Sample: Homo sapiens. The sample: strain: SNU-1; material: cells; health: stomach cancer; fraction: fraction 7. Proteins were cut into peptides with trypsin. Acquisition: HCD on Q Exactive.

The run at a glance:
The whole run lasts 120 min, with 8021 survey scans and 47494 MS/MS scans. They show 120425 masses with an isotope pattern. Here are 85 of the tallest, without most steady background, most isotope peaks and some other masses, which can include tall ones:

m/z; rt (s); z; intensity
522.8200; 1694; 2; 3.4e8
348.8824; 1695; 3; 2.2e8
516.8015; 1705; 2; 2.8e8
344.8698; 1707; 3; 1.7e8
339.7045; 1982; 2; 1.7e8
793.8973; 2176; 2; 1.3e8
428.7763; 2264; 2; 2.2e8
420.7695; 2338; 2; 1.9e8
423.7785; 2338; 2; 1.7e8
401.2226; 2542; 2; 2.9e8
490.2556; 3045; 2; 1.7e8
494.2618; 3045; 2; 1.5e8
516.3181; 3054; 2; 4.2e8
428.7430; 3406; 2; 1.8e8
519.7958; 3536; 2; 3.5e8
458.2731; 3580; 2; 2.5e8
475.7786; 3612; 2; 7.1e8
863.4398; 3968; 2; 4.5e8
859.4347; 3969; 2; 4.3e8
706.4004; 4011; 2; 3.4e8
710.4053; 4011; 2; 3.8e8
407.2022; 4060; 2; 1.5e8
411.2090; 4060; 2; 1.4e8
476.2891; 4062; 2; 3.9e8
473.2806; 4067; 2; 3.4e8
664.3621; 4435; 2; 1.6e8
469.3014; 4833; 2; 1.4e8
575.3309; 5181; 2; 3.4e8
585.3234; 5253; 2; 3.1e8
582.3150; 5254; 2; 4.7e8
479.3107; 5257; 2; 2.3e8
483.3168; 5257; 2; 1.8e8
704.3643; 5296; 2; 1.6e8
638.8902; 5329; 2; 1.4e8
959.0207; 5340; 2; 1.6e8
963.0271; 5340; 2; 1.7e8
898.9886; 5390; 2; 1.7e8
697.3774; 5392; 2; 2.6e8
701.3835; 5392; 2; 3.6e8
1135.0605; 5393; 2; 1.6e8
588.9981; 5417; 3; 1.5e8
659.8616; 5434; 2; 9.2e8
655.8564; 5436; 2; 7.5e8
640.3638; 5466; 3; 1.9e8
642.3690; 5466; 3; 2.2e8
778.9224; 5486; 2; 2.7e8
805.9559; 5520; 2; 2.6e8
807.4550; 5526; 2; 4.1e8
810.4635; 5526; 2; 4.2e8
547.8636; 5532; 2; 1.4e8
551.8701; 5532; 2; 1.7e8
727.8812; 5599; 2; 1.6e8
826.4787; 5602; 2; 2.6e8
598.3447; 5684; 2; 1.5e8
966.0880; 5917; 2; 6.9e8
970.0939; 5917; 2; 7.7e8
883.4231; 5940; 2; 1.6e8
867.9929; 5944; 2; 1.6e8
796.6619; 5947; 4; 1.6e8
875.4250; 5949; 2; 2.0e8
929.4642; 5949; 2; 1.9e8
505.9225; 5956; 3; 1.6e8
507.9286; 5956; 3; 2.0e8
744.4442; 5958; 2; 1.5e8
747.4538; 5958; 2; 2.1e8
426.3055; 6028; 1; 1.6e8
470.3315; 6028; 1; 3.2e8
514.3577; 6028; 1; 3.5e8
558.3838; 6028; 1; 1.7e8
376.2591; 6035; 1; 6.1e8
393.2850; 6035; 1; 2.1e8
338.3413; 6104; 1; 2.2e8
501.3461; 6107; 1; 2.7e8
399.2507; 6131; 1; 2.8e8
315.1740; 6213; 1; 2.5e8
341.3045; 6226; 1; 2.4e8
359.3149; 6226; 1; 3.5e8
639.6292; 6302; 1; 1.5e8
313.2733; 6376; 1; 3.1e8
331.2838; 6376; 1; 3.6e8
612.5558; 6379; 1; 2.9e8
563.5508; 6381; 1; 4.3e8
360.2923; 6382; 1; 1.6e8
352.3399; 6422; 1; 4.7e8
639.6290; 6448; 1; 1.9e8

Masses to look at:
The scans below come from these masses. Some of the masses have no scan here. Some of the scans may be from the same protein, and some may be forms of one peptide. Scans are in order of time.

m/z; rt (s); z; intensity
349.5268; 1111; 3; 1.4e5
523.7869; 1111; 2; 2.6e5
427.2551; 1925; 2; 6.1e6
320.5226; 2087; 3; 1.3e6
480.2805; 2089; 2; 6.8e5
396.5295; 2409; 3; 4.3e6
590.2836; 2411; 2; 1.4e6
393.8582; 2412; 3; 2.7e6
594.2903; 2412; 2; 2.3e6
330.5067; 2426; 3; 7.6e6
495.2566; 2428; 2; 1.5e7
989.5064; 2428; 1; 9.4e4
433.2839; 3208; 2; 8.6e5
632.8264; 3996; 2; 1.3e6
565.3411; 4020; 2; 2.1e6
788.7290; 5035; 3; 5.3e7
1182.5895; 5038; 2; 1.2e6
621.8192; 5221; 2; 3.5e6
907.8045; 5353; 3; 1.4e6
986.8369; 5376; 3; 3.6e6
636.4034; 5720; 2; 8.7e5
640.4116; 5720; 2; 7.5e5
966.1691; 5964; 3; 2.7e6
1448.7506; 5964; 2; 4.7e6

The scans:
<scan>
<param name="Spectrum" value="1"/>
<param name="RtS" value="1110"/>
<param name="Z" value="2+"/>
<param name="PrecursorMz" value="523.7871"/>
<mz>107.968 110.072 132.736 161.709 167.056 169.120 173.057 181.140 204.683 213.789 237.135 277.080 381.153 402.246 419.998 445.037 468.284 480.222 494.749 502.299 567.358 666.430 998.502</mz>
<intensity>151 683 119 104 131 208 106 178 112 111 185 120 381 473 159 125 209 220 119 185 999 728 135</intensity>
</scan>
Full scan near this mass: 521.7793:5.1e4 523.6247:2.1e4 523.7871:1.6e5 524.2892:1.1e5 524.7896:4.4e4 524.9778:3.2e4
Likeliest peptide: DGAHVVISSR(+6.02), near certain, 99%
From: Dehydrogenase/reductase SDR family member 2, mitochondrial (DHRS2, Q13268)
Labelled peaks:
567.358 → y5
666.430 → y6
110.072 → imm H
402.246 → y7++
381.153 → b4
480.222 → b5
468.284 → y4
237.135 → int HV
181.140 → y1
173.057 → b2

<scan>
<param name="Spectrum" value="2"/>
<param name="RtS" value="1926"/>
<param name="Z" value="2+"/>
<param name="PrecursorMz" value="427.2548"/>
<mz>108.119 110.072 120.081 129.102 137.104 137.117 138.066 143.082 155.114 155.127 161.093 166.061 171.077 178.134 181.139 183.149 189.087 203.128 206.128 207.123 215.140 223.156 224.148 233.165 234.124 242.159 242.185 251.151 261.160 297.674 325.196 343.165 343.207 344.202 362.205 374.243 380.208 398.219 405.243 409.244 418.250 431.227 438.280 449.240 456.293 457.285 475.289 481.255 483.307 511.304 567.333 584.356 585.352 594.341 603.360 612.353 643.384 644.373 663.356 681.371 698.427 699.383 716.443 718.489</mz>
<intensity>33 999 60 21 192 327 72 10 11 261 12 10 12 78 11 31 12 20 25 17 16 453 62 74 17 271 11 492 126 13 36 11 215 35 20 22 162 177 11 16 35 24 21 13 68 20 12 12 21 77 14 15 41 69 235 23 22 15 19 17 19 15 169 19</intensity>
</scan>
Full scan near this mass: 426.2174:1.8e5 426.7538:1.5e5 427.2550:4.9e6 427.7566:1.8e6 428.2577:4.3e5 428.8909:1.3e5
Likeliest peptide: FITHISK(+8.01), very likely, 90%
From: Mediator of RNA polymerase II transcription subunit 23 (MED23, Q9ULK4)
Labelled peaks:
110.072 → imm H
137.117 → y1-H2O
242.159 → y2
155.127 → y1
261.160 → b2
233.165 → a2
594.341 → b5-H2O
224.148 → y2-H2O
120.081 → imm F
418.250 → precursor-H2O++
344.202 → b3-H2O
612.353 → b5
362.205 → b3
681.371 → b6-H2O
584.356 → a5
699.383 → b6
297.674 → b5-H2O++
481.255 → b4-H2O

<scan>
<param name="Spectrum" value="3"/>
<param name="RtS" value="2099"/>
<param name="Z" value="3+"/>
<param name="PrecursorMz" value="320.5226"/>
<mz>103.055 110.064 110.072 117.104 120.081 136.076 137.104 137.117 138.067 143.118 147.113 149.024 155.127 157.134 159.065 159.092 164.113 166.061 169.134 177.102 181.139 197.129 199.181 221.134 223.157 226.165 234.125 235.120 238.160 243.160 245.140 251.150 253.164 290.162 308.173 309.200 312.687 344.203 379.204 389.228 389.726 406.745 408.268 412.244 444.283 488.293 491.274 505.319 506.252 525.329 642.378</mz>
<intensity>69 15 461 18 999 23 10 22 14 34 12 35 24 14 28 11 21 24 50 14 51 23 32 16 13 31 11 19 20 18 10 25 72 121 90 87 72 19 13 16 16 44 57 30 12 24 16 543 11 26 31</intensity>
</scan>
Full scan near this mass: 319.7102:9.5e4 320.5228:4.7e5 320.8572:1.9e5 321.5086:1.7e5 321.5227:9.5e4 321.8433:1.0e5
Likeliest peptide: FGIHPVAGR(+6.02), near certain, 99%
From: NAD(P) transhydrogenase, mitochondrial (NNT, Q13423)
Labelled peaks:
120.081 → imm F
505.319 → y5
110.072 → imm H
308.173 → int GIH
309.200 → y3
253.164 → y5++
408.268 → y4
181.139 → y1
169.134 → int PV-CO
406.745 → y8++
642.378 → y6
251.150 → int IH
488.293 → y5-NH3
197.129 → int PV
164.113 → y1-NH3
238.160 → y2
235.120 → int HP
221.134 → y2-NH3
177.102 → a2
223.157 → int IH-CO

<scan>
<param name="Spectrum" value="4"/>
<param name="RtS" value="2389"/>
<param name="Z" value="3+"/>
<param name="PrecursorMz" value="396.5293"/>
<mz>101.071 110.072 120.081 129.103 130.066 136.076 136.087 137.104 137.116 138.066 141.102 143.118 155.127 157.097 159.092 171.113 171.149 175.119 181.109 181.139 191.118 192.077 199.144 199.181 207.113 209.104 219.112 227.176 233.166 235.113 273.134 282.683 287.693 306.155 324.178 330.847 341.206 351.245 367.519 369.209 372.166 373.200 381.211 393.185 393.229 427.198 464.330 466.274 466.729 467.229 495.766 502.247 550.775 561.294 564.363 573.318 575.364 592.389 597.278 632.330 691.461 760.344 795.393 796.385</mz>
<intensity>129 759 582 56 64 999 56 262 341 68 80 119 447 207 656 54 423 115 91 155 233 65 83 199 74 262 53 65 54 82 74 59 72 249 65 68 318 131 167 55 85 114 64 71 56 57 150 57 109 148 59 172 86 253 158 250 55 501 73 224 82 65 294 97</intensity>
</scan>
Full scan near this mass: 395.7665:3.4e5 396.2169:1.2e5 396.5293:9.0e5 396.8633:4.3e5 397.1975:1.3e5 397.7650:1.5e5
Likeliest peptide: SPAHYAGYWK(+8.01), near certain, 99%
From: Enoyl-CoA delta isomerase 1, mitochondrial (ECI1, P42126)
Labelled peaks:
136.076 → imm Y
110.072 → imm H
159.092 → imm W
155.127 → y1
137.116 → y1-H2O
341.206 → y2
795.393 → y6
209.104 → int AH
561.294 → y4
306.155 → int PAH
632.330 → y5
157.097 → a2
502.247 → y8++
367.519 → y9+++
466.729 → y7++
181.109 → int AH-CO
550.775 → y9++
372.166 → int AHY
597.278 → int PAHYAG
393.185 → b4
324.178 → y2-NH3

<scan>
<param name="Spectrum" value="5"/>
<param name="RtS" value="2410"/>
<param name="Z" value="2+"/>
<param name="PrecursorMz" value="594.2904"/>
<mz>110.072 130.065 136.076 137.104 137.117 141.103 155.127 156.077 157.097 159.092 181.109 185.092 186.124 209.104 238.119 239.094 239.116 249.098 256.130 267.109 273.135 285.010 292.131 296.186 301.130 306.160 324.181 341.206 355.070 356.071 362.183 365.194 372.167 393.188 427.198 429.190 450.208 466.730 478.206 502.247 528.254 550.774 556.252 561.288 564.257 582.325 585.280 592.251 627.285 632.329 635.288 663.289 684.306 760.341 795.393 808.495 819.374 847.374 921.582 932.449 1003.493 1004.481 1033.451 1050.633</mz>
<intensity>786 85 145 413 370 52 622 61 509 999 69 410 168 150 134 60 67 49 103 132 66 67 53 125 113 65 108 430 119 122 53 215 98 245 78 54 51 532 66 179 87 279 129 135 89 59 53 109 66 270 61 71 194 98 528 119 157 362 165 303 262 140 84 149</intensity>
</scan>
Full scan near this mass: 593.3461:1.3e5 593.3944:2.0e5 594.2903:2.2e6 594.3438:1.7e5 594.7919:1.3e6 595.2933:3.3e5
Same neutral mass as scan 4, at another charge and at about the same time. The peaks in common include scan 4's y1, y2, y4, y5, y6, y7++, y8++ and y9++.
Likeliest peptide: SPAHYAGYWK(+8.01), near certain, 99%
From: Enoyl-CoA delta isomerase 1, mitochondrial (ECI1, P42126)
Labelled peaks:
159.092 → imm W
110.072 → imm H
155.127 → y1
466.730 → y7++
795.393 → y6
157.097 → a2
341.206 → y2
185.092 → b2
137.117 → y1-H2O
847.374 → b8
932.449 → y7
550.774 → y9++
632.329 → y5
1003.493 → y8
393.188 → b4
365.194 → a4
684.306 → b7
502.247 → y8++
819.374 → a8
209.104 → int AH
136.076 → imm Y
561.288 → y4
238.119 → b3-H2O
556.252 → b5
301.130 → int HY
324.181 → y2-NH3
256.130 → b3
372.167 → int AHY
528.254 → a5
1033.451 → b9
181.109 → int AH-CO
478.206 → int AGYW
627.285 → b6
273.135 → int HY-CO
429.190 → int HYAG
292.131 → int YAG
585.280 → precursor-H2O++

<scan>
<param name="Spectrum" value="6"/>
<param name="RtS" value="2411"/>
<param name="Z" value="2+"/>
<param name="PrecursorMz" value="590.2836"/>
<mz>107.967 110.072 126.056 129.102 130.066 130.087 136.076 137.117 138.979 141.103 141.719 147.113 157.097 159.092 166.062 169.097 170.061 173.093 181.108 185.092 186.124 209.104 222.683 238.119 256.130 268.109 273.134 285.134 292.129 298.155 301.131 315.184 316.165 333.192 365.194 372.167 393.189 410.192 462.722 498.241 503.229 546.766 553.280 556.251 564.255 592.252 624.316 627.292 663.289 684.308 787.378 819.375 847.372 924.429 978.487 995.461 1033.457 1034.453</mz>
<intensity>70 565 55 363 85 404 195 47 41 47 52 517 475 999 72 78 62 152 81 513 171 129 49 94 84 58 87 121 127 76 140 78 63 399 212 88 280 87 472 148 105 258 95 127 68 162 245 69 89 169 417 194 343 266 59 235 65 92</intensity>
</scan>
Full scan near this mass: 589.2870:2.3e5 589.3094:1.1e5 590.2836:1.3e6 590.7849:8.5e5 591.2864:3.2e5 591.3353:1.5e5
Against scan 4, the neutral mass is about 8.01 Da lighter. Shared peaks include scan 4's b4. Shifted by that mass: that scan's y1 to 147.113, y2 to 333.192, y4 to 553.280, y5 to 624.316, y6 to 787.378.
Likeliest peptide: SPAHYAGYWK, near certain, 99%
From: Enoyl-CoA delta isomerase 1, mitochondrial (ECI1, P42126)
Labelled peaks:
159.092 → imm W
110.072 → imm H
147.113 → y1
185.092 → b2
157.097 → a2
462.722 → y7++
787.378 → y6
130.087 → y1-NH3
333.192 → y2
129.102 → y1-H2O
847.372 → b8
393.189 → b4
924.429 → y7
546.766 → y9++
624.316 → y5
365.194 → a4
136.076 → imm Y
819.375 → a8
684.308 → b7
498.241 → y8++
301.131 → int HY
209.104 → int AH
556.251 → b5
292.129 → int YAG
553.280 → y4
238.119 → b3-H2O
372.167 → int AHY
273.134 → int HY-CO
256.130 → b3
181.108 → int AH-CO
169.097 → int PA
315.184 → y2-H2O
627.292 → b6
1033.457 → b9
316.165 → y2-NH3
141.103 → int PA-CO

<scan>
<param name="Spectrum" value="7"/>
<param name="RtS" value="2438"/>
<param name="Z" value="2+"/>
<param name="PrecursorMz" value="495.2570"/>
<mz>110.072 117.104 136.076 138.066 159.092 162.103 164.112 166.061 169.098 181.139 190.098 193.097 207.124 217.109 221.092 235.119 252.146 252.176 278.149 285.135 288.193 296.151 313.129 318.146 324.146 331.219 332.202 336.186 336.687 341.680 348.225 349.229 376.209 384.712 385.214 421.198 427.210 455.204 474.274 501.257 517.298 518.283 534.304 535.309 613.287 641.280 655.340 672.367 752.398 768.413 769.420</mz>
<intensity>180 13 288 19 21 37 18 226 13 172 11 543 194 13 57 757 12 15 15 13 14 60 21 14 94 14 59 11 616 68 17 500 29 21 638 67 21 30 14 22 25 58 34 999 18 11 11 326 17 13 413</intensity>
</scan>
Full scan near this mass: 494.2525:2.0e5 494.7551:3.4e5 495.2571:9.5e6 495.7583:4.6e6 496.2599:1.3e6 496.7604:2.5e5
Likeliest peptide: GYPHWPAR(+6.02), near certain, 99%
From: PC4 and SFRS1-interacting protein (PSIP1, O75475) (or a close relative)
Labelled peaks:
535.309 → y4
235.119 → int PH
385.214 → y6++
336.687 → y5++
193.097 → a2
349.229 → y3
769.420 → y6
672.367 → y5
136.076 → imm Y
207.124 → int PH-CO
110.072 → imm H
181.139 → y1
324.146 → int HW
421.198 → int PHW
296.151 → int HW-CO
332.202 → y3-NH3
518.283 → y4-NH3
221.092 → b2
455.204 → b4
517.298 → y4-H2O
427.210 → a4
159.092 → imm W
613.287 → a5
164.112 → y1-NH3
752.398 → y6-NH3
252.176 → y2
331.219 → y3-H2O
318.146 → b3
169.098 → int PA
641.280 → b5
655.340 → y5-NH3

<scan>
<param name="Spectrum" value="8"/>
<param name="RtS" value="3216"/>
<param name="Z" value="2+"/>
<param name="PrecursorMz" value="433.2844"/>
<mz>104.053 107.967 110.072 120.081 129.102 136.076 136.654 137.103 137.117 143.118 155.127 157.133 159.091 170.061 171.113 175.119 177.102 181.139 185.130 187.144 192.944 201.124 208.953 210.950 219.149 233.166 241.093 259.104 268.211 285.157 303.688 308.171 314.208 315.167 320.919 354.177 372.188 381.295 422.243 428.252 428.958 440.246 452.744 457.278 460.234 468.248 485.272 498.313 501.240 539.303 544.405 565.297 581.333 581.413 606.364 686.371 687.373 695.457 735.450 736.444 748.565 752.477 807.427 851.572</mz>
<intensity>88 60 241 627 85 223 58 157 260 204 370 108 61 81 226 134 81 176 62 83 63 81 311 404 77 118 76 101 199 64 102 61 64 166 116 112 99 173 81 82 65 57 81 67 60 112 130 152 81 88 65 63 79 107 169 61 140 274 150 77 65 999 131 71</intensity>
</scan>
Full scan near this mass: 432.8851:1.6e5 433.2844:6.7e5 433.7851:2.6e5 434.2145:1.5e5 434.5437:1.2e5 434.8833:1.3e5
Likeliest peptide: LGNSLLLK(+8.01), near certain, 99%
From: Cleavage and polyadenylation specificity factor subunit 1 (CPSF1, Q10570)
Labelled peaks:
752.477 → y7
155.127 → y1
695.457 → y6
137.117 → y1-H2O
171.113 → b2
143.118 → a2
268.211 → y2
381.295 → y3
315.167 → int NSL
735.450 → y7-NH3
485.272 → b5
354.177 → b4-H2O
468.248 → b5-NH3
581.413 → y5
259.104 → int GNS
372.188 → b4
428.252 → int NSLL
581.333 → b6-NH3
241.093 → int GNS-H2O
457.278 → a5
285.157 → b3
314.208 → int SLL

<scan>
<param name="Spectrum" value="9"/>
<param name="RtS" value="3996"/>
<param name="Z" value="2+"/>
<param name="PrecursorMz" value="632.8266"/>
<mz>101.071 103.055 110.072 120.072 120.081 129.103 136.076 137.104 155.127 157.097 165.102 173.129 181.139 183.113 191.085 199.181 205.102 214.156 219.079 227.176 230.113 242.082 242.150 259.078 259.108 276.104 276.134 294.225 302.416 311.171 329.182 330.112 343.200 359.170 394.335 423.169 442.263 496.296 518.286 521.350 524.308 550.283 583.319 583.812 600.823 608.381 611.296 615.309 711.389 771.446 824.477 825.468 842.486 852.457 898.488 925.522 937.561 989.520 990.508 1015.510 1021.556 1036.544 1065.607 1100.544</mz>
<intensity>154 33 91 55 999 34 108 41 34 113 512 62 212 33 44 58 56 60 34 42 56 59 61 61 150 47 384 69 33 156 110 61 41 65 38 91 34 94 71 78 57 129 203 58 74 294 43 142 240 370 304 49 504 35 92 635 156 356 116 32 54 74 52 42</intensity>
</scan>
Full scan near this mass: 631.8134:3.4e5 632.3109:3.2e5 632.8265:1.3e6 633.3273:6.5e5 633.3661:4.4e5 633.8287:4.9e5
Likeliest peptide: FQM(+15.99)AYSNLLR(+6.02), near certain, 99%
From: Signal recognition particle 14 kDa protein (SRP14, P37108)
Labelled peaks:
120.081 → imm F
925.522 → y8-CH4SO
842.486 → y7
276.134 → b2
771.446 → y6
989.520 → y8
824.477 → y7-H2O
608.381 → y5
181.139 → y1
101.071 → imm Q
259.108 → b2-NH3
550.283 → y9-H2O++
136.076 → imm Y
423.169 → b3
521.350 → y4
600.823 → precursor-CH4SO++
294.225 → y2
359.170 → b3-CH4SO
199.181 → int LL-CO
191.085 → int M(+15.99)A-CO
227.176 → int LL
1100.544 → y9-NH3
219.079 → int M(+15.99)A

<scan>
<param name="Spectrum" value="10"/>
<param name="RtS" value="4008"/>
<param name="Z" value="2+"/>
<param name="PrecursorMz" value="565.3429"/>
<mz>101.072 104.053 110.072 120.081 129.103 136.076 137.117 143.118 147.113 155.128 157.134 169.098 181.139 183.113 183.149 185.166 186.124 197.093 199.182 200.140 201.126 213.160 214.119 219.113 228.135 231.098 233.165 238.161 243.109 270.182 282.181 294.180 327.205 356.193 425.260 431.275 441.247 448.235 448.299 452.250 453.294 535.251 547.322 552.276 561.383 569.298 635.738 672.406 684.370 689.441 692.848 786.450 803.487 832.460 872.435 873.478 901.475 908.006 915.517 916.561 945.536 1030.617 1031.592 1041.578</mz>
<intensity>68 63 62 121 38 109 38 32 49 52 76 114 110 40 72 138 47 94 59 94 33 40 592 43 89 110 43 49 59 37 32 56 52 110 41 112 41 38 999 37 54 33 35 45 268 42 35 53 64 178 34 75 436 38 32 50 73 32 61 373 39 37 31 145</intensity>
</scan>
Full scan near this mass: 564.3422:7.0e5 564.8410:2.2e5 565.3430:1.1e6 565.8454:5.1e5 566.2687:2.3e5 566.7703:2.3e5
Likeliest peptide: VNLNQIPLGR(+6.02), near certain, 99%
From: SPRY domain-containing protein 7 (SPRYD7, Q5W111)
Labelled peaks:
448.299 → y4
214.119 → b2
803.487 → y7
916.561 → y8
561.383 → y5
689.441 → y6
431.275 → y4-NH3
356.193 → int LNQ
181.139 → y1
200.140 → int NL-CO
197.093 → b2-NH3
228.135 → int NL
786.450 → y7-NH3
101.072 → imm Q
243.109 → int NQ
672.406 → y6-NH3
327.205 → b3
238.161 → y2
186.124 → a2
552.276 → b5-NH3
569.298 → b5
441.247 → b4
1030.617 → y9

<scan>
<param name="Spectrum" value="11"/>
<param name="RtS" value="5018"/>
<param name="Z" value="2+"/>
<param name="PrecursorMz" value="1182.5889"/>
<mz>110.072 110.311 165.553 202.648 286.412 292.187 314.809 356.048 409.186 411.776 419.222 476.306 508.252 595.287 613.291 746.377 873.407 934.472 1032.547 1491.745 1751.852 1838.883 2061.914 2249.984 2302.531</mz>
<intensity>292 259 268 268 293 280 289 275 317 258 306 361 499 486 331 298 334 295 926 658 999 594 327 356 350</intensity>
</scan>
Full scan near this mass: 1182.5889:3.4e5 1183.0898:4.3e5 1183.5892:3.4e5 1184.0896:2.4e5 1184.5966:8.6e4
Likeliest peptide: GGPGSAVSPYPTFNPSSDVAALHK(+8.01), very likely, 90%
From: Annexin A1 (ANXA1, P04083)
Labelled peaks:
1751.852 → y16
1032.547 → y10
1491.745 → y14
1838.883 → y17
508.252 → b7-H2O
595.287 → b8-H2O
476.306 → y4
873.407 → b10
613.291 → b8
409.186 → b6-H2O
746.377 → y14++
110.072 → imm H
292.187 → y2

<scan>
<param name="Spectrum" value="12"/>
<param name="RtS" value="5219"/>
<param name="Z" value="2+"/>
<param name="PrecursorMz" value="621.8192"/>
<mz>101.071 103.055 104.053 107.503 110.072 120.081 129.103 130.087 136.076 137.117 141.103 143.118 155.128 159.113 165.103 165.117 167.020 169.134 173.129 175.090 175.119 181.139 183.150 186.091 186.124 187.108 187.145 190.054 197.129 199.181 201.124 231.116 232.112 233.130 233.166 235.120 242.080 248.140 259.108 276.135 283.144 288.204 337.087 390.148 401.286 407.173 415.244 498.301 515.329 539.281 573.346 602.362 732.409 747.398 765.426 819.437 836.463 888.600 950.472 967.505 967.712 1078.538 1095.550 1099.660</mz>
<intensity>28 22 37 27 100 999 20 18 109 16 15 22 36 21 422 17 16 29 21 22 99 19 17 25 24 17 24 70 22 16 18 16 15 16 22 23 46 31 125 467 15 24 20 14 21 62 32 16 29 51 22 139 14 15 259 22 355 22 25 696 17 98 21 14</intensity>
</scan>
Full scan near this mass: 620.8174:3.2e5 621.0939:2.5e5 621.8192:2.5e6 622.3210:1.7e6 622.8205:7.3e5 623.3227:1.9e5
Likeliest peptide: FQMAYSNLLR, near certain, 99%
From: Signal recognition particle 14 kDa protein (SRP14, P37108)
Labelled peaks:
120.081 → imm F
967.505 → y8
276.135 → b2
836.463 → y7
765.426 → y6
602.362 → y5
259.108 → b2-NH3
136.076 → imm Y
175.119 → y1
1078.538 → y9-NH3
407.173 → b3
539.281 → y9-H2O++
104.053 → imm M
248.140 → a2
515.329 → y4
101.071 → imm Q
950.472 → y8-NH3
288.204 → y2
819.437 → y7-NH3
401.286 → y3
498.301 → y4-NH3
390.148 → b3-NH3

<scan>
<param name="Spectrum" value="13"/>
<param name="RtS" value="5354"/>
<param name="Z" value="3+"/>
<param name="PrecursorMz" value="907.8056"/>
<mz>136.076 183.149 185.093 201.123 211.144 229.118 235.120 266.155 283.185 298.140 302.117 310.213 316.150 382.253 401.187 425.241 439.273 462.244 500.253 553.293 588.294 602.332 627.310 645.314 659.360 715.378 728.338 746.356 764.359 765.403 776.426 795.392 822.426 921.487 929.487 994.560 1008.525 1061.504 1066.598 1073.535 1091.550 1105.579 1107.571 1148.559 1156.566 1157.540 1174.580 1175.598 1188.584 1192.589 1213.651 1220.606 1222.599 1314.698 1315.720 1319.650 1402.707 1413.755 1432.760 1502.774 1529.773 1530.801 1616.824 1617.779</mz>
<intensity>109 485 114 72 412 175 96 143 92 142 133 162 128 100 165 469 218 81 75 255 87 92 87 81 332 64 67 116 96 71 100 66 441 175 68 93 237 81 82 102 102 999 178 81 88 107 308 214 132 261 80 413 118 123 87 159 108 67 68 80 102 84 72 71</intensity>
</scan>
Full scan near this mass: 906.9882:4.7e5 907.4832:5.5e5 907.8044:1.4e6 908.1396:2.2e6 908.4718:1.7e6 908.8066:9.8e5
Likeliest peptide: IDSIPHLNNSTPLVDPSVYGYGVQK(+8.01), near certain, 99%
From: Far upstream element-binding protein 3 (FUBP3, Q96I24)
Labelled peaks:
1105.579 → y10
183.149 → int IP-CO
425.241 → int PLVD
822.426 → y7
1220.606 → y11
211.144 → int IP
659.360 → y6
1174.580 → b11-H2O
1192.589 → b11
553.293 → y10++
1008.525 → y9
439.273 → y4
229.118 → b2
921.487 → y8
310.213 → int PLV
1319.650 → y12
266.155 → y2-NH3
298.140 → b3-H2O
316.150 → b3
185.093 → int PS
136.076 → imm Y
1402.707 → b13
1073.535 → b10-H2O
1091.550 → b10
382.253 → y3
776.426 → b7
235.120 → int PH
283.185 → y2
602.332 → y5
588.294 → b11-NH3++
462.244 → int PHLN
1616.824 → b15
201.123 → a2
765.403 → y14++
1432.760 → y13

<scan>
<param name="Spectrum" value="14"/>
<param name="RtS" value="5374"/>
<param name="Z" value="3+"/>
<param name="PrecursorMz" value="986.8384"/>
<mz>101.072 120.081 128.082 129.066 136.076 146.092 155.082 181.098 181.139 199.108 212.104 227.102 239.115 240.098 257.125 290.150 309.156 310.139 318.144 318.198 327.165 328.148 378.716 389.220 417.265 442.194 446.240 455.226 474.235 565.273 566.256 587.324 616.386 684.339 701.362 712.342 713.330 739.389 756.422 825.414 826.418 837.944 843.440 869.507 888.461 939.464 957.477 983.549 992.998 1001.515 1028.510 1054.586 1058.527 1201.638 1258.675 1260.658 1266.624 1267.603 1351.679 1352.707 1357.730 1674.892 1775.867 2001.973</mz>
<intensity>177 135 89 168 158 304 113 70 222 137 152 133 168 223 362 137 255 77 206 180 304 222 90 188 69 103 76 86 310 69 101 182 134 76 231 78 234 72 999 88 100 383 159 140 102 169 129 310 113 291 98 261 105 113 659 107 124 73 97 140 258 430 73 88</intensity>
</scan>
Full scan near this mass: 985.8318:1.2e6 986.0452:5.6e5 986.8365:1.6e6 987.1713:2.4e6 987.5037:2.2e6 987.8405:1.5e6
Likeliest peptide: QQPTQFINPETPGYVGFANLPNQVHR(+6.02), near certain, 99%
From: Septin-2 (SEPTIN2, Q15019)
Labelled peaks:
756.422 → y6
1258.675 → y11
1674.892 → y15
837.944 → y15++
257.125 → b2
474.235 → int PTQF
983.549 → y8
327.165 → int QPT
1001.515 → y18++
1054.586 → y9
1357.730 → y12
309.156 → int QPT-H2O
713.330 → b6-NH3
701.362 → int PTQFIN
240.098 → b2-NH3
328.148 → int PET
181.139 → y1
318.144 → int PGY
389.220 → int QFI
318.198 → y2
101.072 → a1
939.464 → b8-H2O
239.115 → b2-H2O
843.440 → b7
136.076 → imm Y
212.104 → int NP
869.507 → y7
199.108 → int PT
120.081 → imm F
227.102 → int PE
957.477 → b8
1266.624 → b11-H2O
1201.638 → y10
155.082 → int PG
992.998 → y18-NH3++
1058.527 → y19++
442.194 → int NPET
888.461 → y16++
566.256 → b5-NH3
826.418 → b7-NH3
1351.679 → y24++
378.716 → y6++
825.414 → b7-H2O
455.226 → b4
712.342 → b6-H2O
310.139 → int PET-H2O
446.240 → int FANL
1267.603 → b11-NH3
739.389 → y6-NH3
181.098 → int PT-H2O
565.273 → b5-H2O
417.265 → y3

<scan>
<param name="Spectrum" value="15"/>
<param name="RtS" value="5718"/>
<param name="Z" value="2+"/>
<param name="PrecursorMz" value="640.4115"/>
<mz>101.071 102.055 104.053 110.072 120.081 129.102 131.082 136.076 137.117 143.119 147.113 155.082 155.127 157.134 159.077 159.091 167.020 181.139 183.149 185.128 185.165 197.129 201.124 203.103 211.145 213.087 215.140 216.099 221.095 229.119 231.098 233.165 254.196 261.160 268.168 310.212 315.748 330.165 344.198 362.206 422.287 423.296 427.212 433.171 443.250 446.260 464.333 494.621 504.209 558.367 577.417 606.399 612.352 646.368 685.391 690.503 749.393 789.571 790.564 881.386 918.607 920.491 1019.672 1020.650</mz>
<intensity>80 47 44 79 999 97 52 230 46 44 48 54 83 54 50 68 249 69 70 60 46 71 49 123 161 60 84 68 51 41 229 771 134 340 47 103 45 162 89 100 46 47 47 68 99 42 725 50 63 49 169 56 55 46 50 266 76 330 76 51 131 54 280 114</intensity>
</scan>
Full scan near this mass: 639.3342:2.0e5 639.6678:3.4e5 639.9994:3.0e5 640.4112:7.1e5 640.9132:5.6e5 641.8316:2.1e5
Likeliest peptide: FLTEVLLPIVK(+8.01), near certain, 99%
From: Mediator of RNA polymerase II transcription subunit 23 (MED23, Q9ULK4)
Labelled peaks:
120.081 → imm F
233.165 → a2
464.333 → y4
261.160 → b2
789.571 → y7
690.503 → y6
231.098 → int TE
577.417 → y5
330.165 → int TEV
211.145 → int LP
254.196 → y2
918.607 → y8
203.103 → int TE-CO
310.212 → int PIV
362.206 → b3
443.250 → int LTEV
344.198 → b3-H2O
215.140 → int LT
155.127 → y1
197.129 → int LT-H2O
183.149 → int LP-CO
213.087 → int TE-H2O
685.391 → b6-H2O
558.367 → y10-NH3++
201.124 → int EV-CO
102.055 → imm E
423.296 → int VLLP
137.117 → y1-H2O
229.119 → int EV

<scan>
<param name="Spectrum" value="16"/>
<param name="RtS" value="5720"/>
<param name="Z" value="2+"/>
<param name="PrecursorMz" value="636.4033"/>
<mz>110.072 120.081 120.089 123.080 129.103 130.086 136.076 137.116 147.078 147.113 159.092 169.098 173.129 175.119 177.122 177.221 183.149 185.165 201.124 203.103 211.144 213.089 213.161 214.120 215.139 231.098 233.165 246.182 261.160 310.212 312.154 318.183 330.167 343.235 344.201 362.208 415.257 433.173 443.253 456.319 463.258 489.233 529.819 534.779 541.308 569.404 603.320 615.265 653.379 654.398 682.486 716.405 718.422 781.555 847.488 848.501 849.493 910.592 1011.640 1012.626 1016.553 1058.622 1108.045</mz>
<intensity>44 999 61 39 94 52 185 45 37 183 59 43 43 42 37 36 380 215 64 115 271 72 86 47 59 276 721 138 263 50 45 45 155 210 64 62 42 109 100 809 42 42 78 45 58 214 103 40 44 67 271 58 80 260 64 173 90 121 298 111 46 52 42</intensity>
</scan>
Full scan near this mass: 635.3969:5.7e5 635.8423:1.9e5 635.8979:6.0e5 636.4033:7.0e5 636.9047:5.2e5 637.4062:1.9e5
Relative to scan 15, the neutral mass is about 8.02 Da lighter. Recurring here: scan 15's b2 and b3. Shifted by that mass: that scan's y1 to 147.113, y2 to 246.182, y4 to 456.319, y5 to 569.404, y6 to 682.486.
Likeliest peptide: FLTEVLLPIVK, near certain, 99%
From: Mediator of RNA polymerase II transcription subunit 23 (MED23, Q9ULK4)
Labelled peaks:
120.081 → imm F
456.319 → y4
233.165 → a2
183.149 → int LP-CO
1011.640 → y9
231.098 → int TE
211.144 → int LP
682.486 → y6
261.160 → b2
781.555 → y7
185.165 → int VL-CO
569.404 → y5
147.113 → y1
330.167 → int TEV
246.182 → y2
910.592 → y8
203.103 → int TE-CO
443.253 → int LTEV
129.103 → y1-H2O
213.161 → int VL
213.089 → int TE-H2O
344.201 → b3-H2O
362.208 → b3
215.139 → int LT
130.086 → y1-NH3
310.212 → int PIV
312.154 → int TEV-H2O

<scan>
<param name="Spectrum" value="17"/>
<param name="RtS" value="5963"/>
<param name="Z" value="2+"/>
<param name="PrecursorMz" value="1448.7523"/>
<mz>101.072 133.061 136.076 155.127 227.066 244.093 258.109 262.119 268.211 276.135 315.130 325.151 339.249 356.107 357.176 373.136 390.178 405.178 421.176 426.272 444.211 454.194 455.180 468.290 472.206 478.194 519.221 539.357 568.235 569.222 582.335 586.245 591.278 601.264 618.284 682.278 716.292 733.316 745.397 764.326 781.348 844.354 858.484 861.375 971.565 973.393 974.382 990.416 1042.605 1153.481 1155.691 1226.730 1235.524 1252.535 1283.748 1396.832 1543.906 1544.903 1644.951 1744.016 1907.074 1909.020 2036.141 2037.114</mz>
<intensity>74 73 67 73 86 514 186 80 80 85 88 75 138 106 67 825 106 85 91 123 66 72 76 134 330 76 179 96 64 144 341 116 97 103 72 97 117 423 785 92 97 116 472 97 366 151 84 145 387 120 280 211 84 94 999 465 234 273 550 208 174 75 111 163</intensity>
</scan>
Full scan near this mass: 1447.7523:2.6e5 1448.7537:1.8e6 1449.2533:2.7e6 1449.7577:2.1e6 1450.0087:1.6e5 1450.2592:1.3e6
Likeliest peptide: DQEVNFQEYVTFLGALALIYNEALK(+8.01), near certain, 99%
From: Protein S100-A6 (S100A6, P06703)
Labelled peaks:
1283.748 → y12
373.136 → b3
745.397 → y6
1644.951 → y15
244.093 → b2
858.484 → y7
1396.832 → y13
733.316 → b6
1042.605 → y9
971.565 → y8
582.335 → y5
472.206 → b4
1155.691 → y10
1544.903 → y14 iso1
1543.906 → y14
1226.730 → y11
1744.016 → y16
258.109 → int QE
519.221 → int NFQE
1907.074 → y17
973.393 → b8-NH3
990.416 → b8
569.222 → b5-NH3
339.249 → y3
468.290 → y4
1153.481 → b9
716.292 → b6-NH3
844.354 → b7-NH3
586.245 → b5
2036.141 → y18
390.178 → int NFQ
356.107 → b3-NH3
861.375 → b7
421.176 → int QEY
315.130 → int NEA
227.066 → b2-NH3
276.135 → int FQ
405.178 → int FQE
1235.524 → b10-NH3
268.211 → y2
262.119 → int NF
455.180 → b4-NH3
478.194 → int YNEA
101.072 → imm Q
155.127 → y1
454.194 → b4-H2O
357.176 → int QEV
136.076 → imm Y
444.211 → a4
568.235 → b5-H2O

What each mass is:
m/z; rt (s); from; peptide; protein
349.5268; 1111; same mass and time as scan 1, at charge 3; DGAHVVISSR(+6.02); DHRS2
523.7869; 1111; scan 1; DGAHVVISSR(+6.02); DHRS2
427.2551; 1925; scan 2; FITHISK(+8.01); MED23
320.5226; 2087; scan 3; FGIHPVAGR(+6.02); NNT
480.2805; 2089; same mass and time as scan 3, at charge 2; FGIHPVAGR(+6.02); NNT
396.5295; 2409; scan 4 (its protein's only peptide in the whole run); SPAHYAGYWK(+8.01); ECI1 (rests on one peptide)
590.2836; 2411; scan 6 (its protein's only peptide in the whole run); SPAHYAGYWK; ECI1 (rests on one peptide)
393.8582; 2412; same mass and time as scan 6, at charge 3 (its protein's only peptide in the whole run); SPAHYAGYWK; ECI1 (rests on one peptide)
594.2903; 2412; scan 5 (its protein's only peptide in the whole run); SPAHYAGYWK(+8.01); ECI1 (rests on one peptide)
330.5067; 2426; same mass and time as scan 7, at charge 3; GYPHWPAR(+6.02); PSIP1 (or a close relative)
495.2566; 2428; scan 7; GYPHWPAR(+6.02); PSIP1 (or a close relative)
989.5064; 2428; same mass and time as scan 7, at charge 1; GYPHWPAR(+6.02); PSIP1 (or a close relative)
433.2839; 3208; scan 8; LGNSLLLK(+8.01); CPSF1
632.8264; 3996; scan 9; FQM(+15.99)AYSNLLR(+6.02); SRP14
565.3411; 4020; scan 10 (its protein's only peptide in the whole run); VNLNQIPLGR(+6.02); SPRYD7 (rests on one peptide)
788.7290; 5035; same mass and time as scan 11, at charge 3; GGPGSAVSPYPTFNPSSDVAALHK(+8.01); ANXA1
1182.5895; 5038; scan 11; GGPGSAVSPYPTFNPSSDVAALHK(+8.01); ANXA1
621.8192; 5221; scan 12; FQMAYSNLLR; SRP14
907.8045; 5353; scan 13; IDSIPHLNNSTPLVDPSVYGYGVQK(+8.01); FUBP3
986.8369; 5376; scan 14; QQPTQFINPETPGYVGFANLPNQVHR(+6.02); SEPTIN2
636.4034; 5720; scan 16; FLTEVLLPIVK; MED23
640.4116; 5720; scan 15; FLTEVLLPIVK(+8.01); MED23
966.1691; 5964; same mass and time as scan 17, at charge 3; DQEVNFQEYVTFLGALALIYNEALK(+8.01); S100A6
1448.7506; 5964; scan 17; DQEVNFQEYVTFLGALALIYNEALK(+8.01); S100A6

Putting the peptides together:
- Scans 2, 15 and 16: 2 peptides of Mediator of RNA polymerase II transcription subunit 23 (MED23, Q9ULK4). These scans cover residues 1230-1240 and 1331-1337 of its 1368 residues.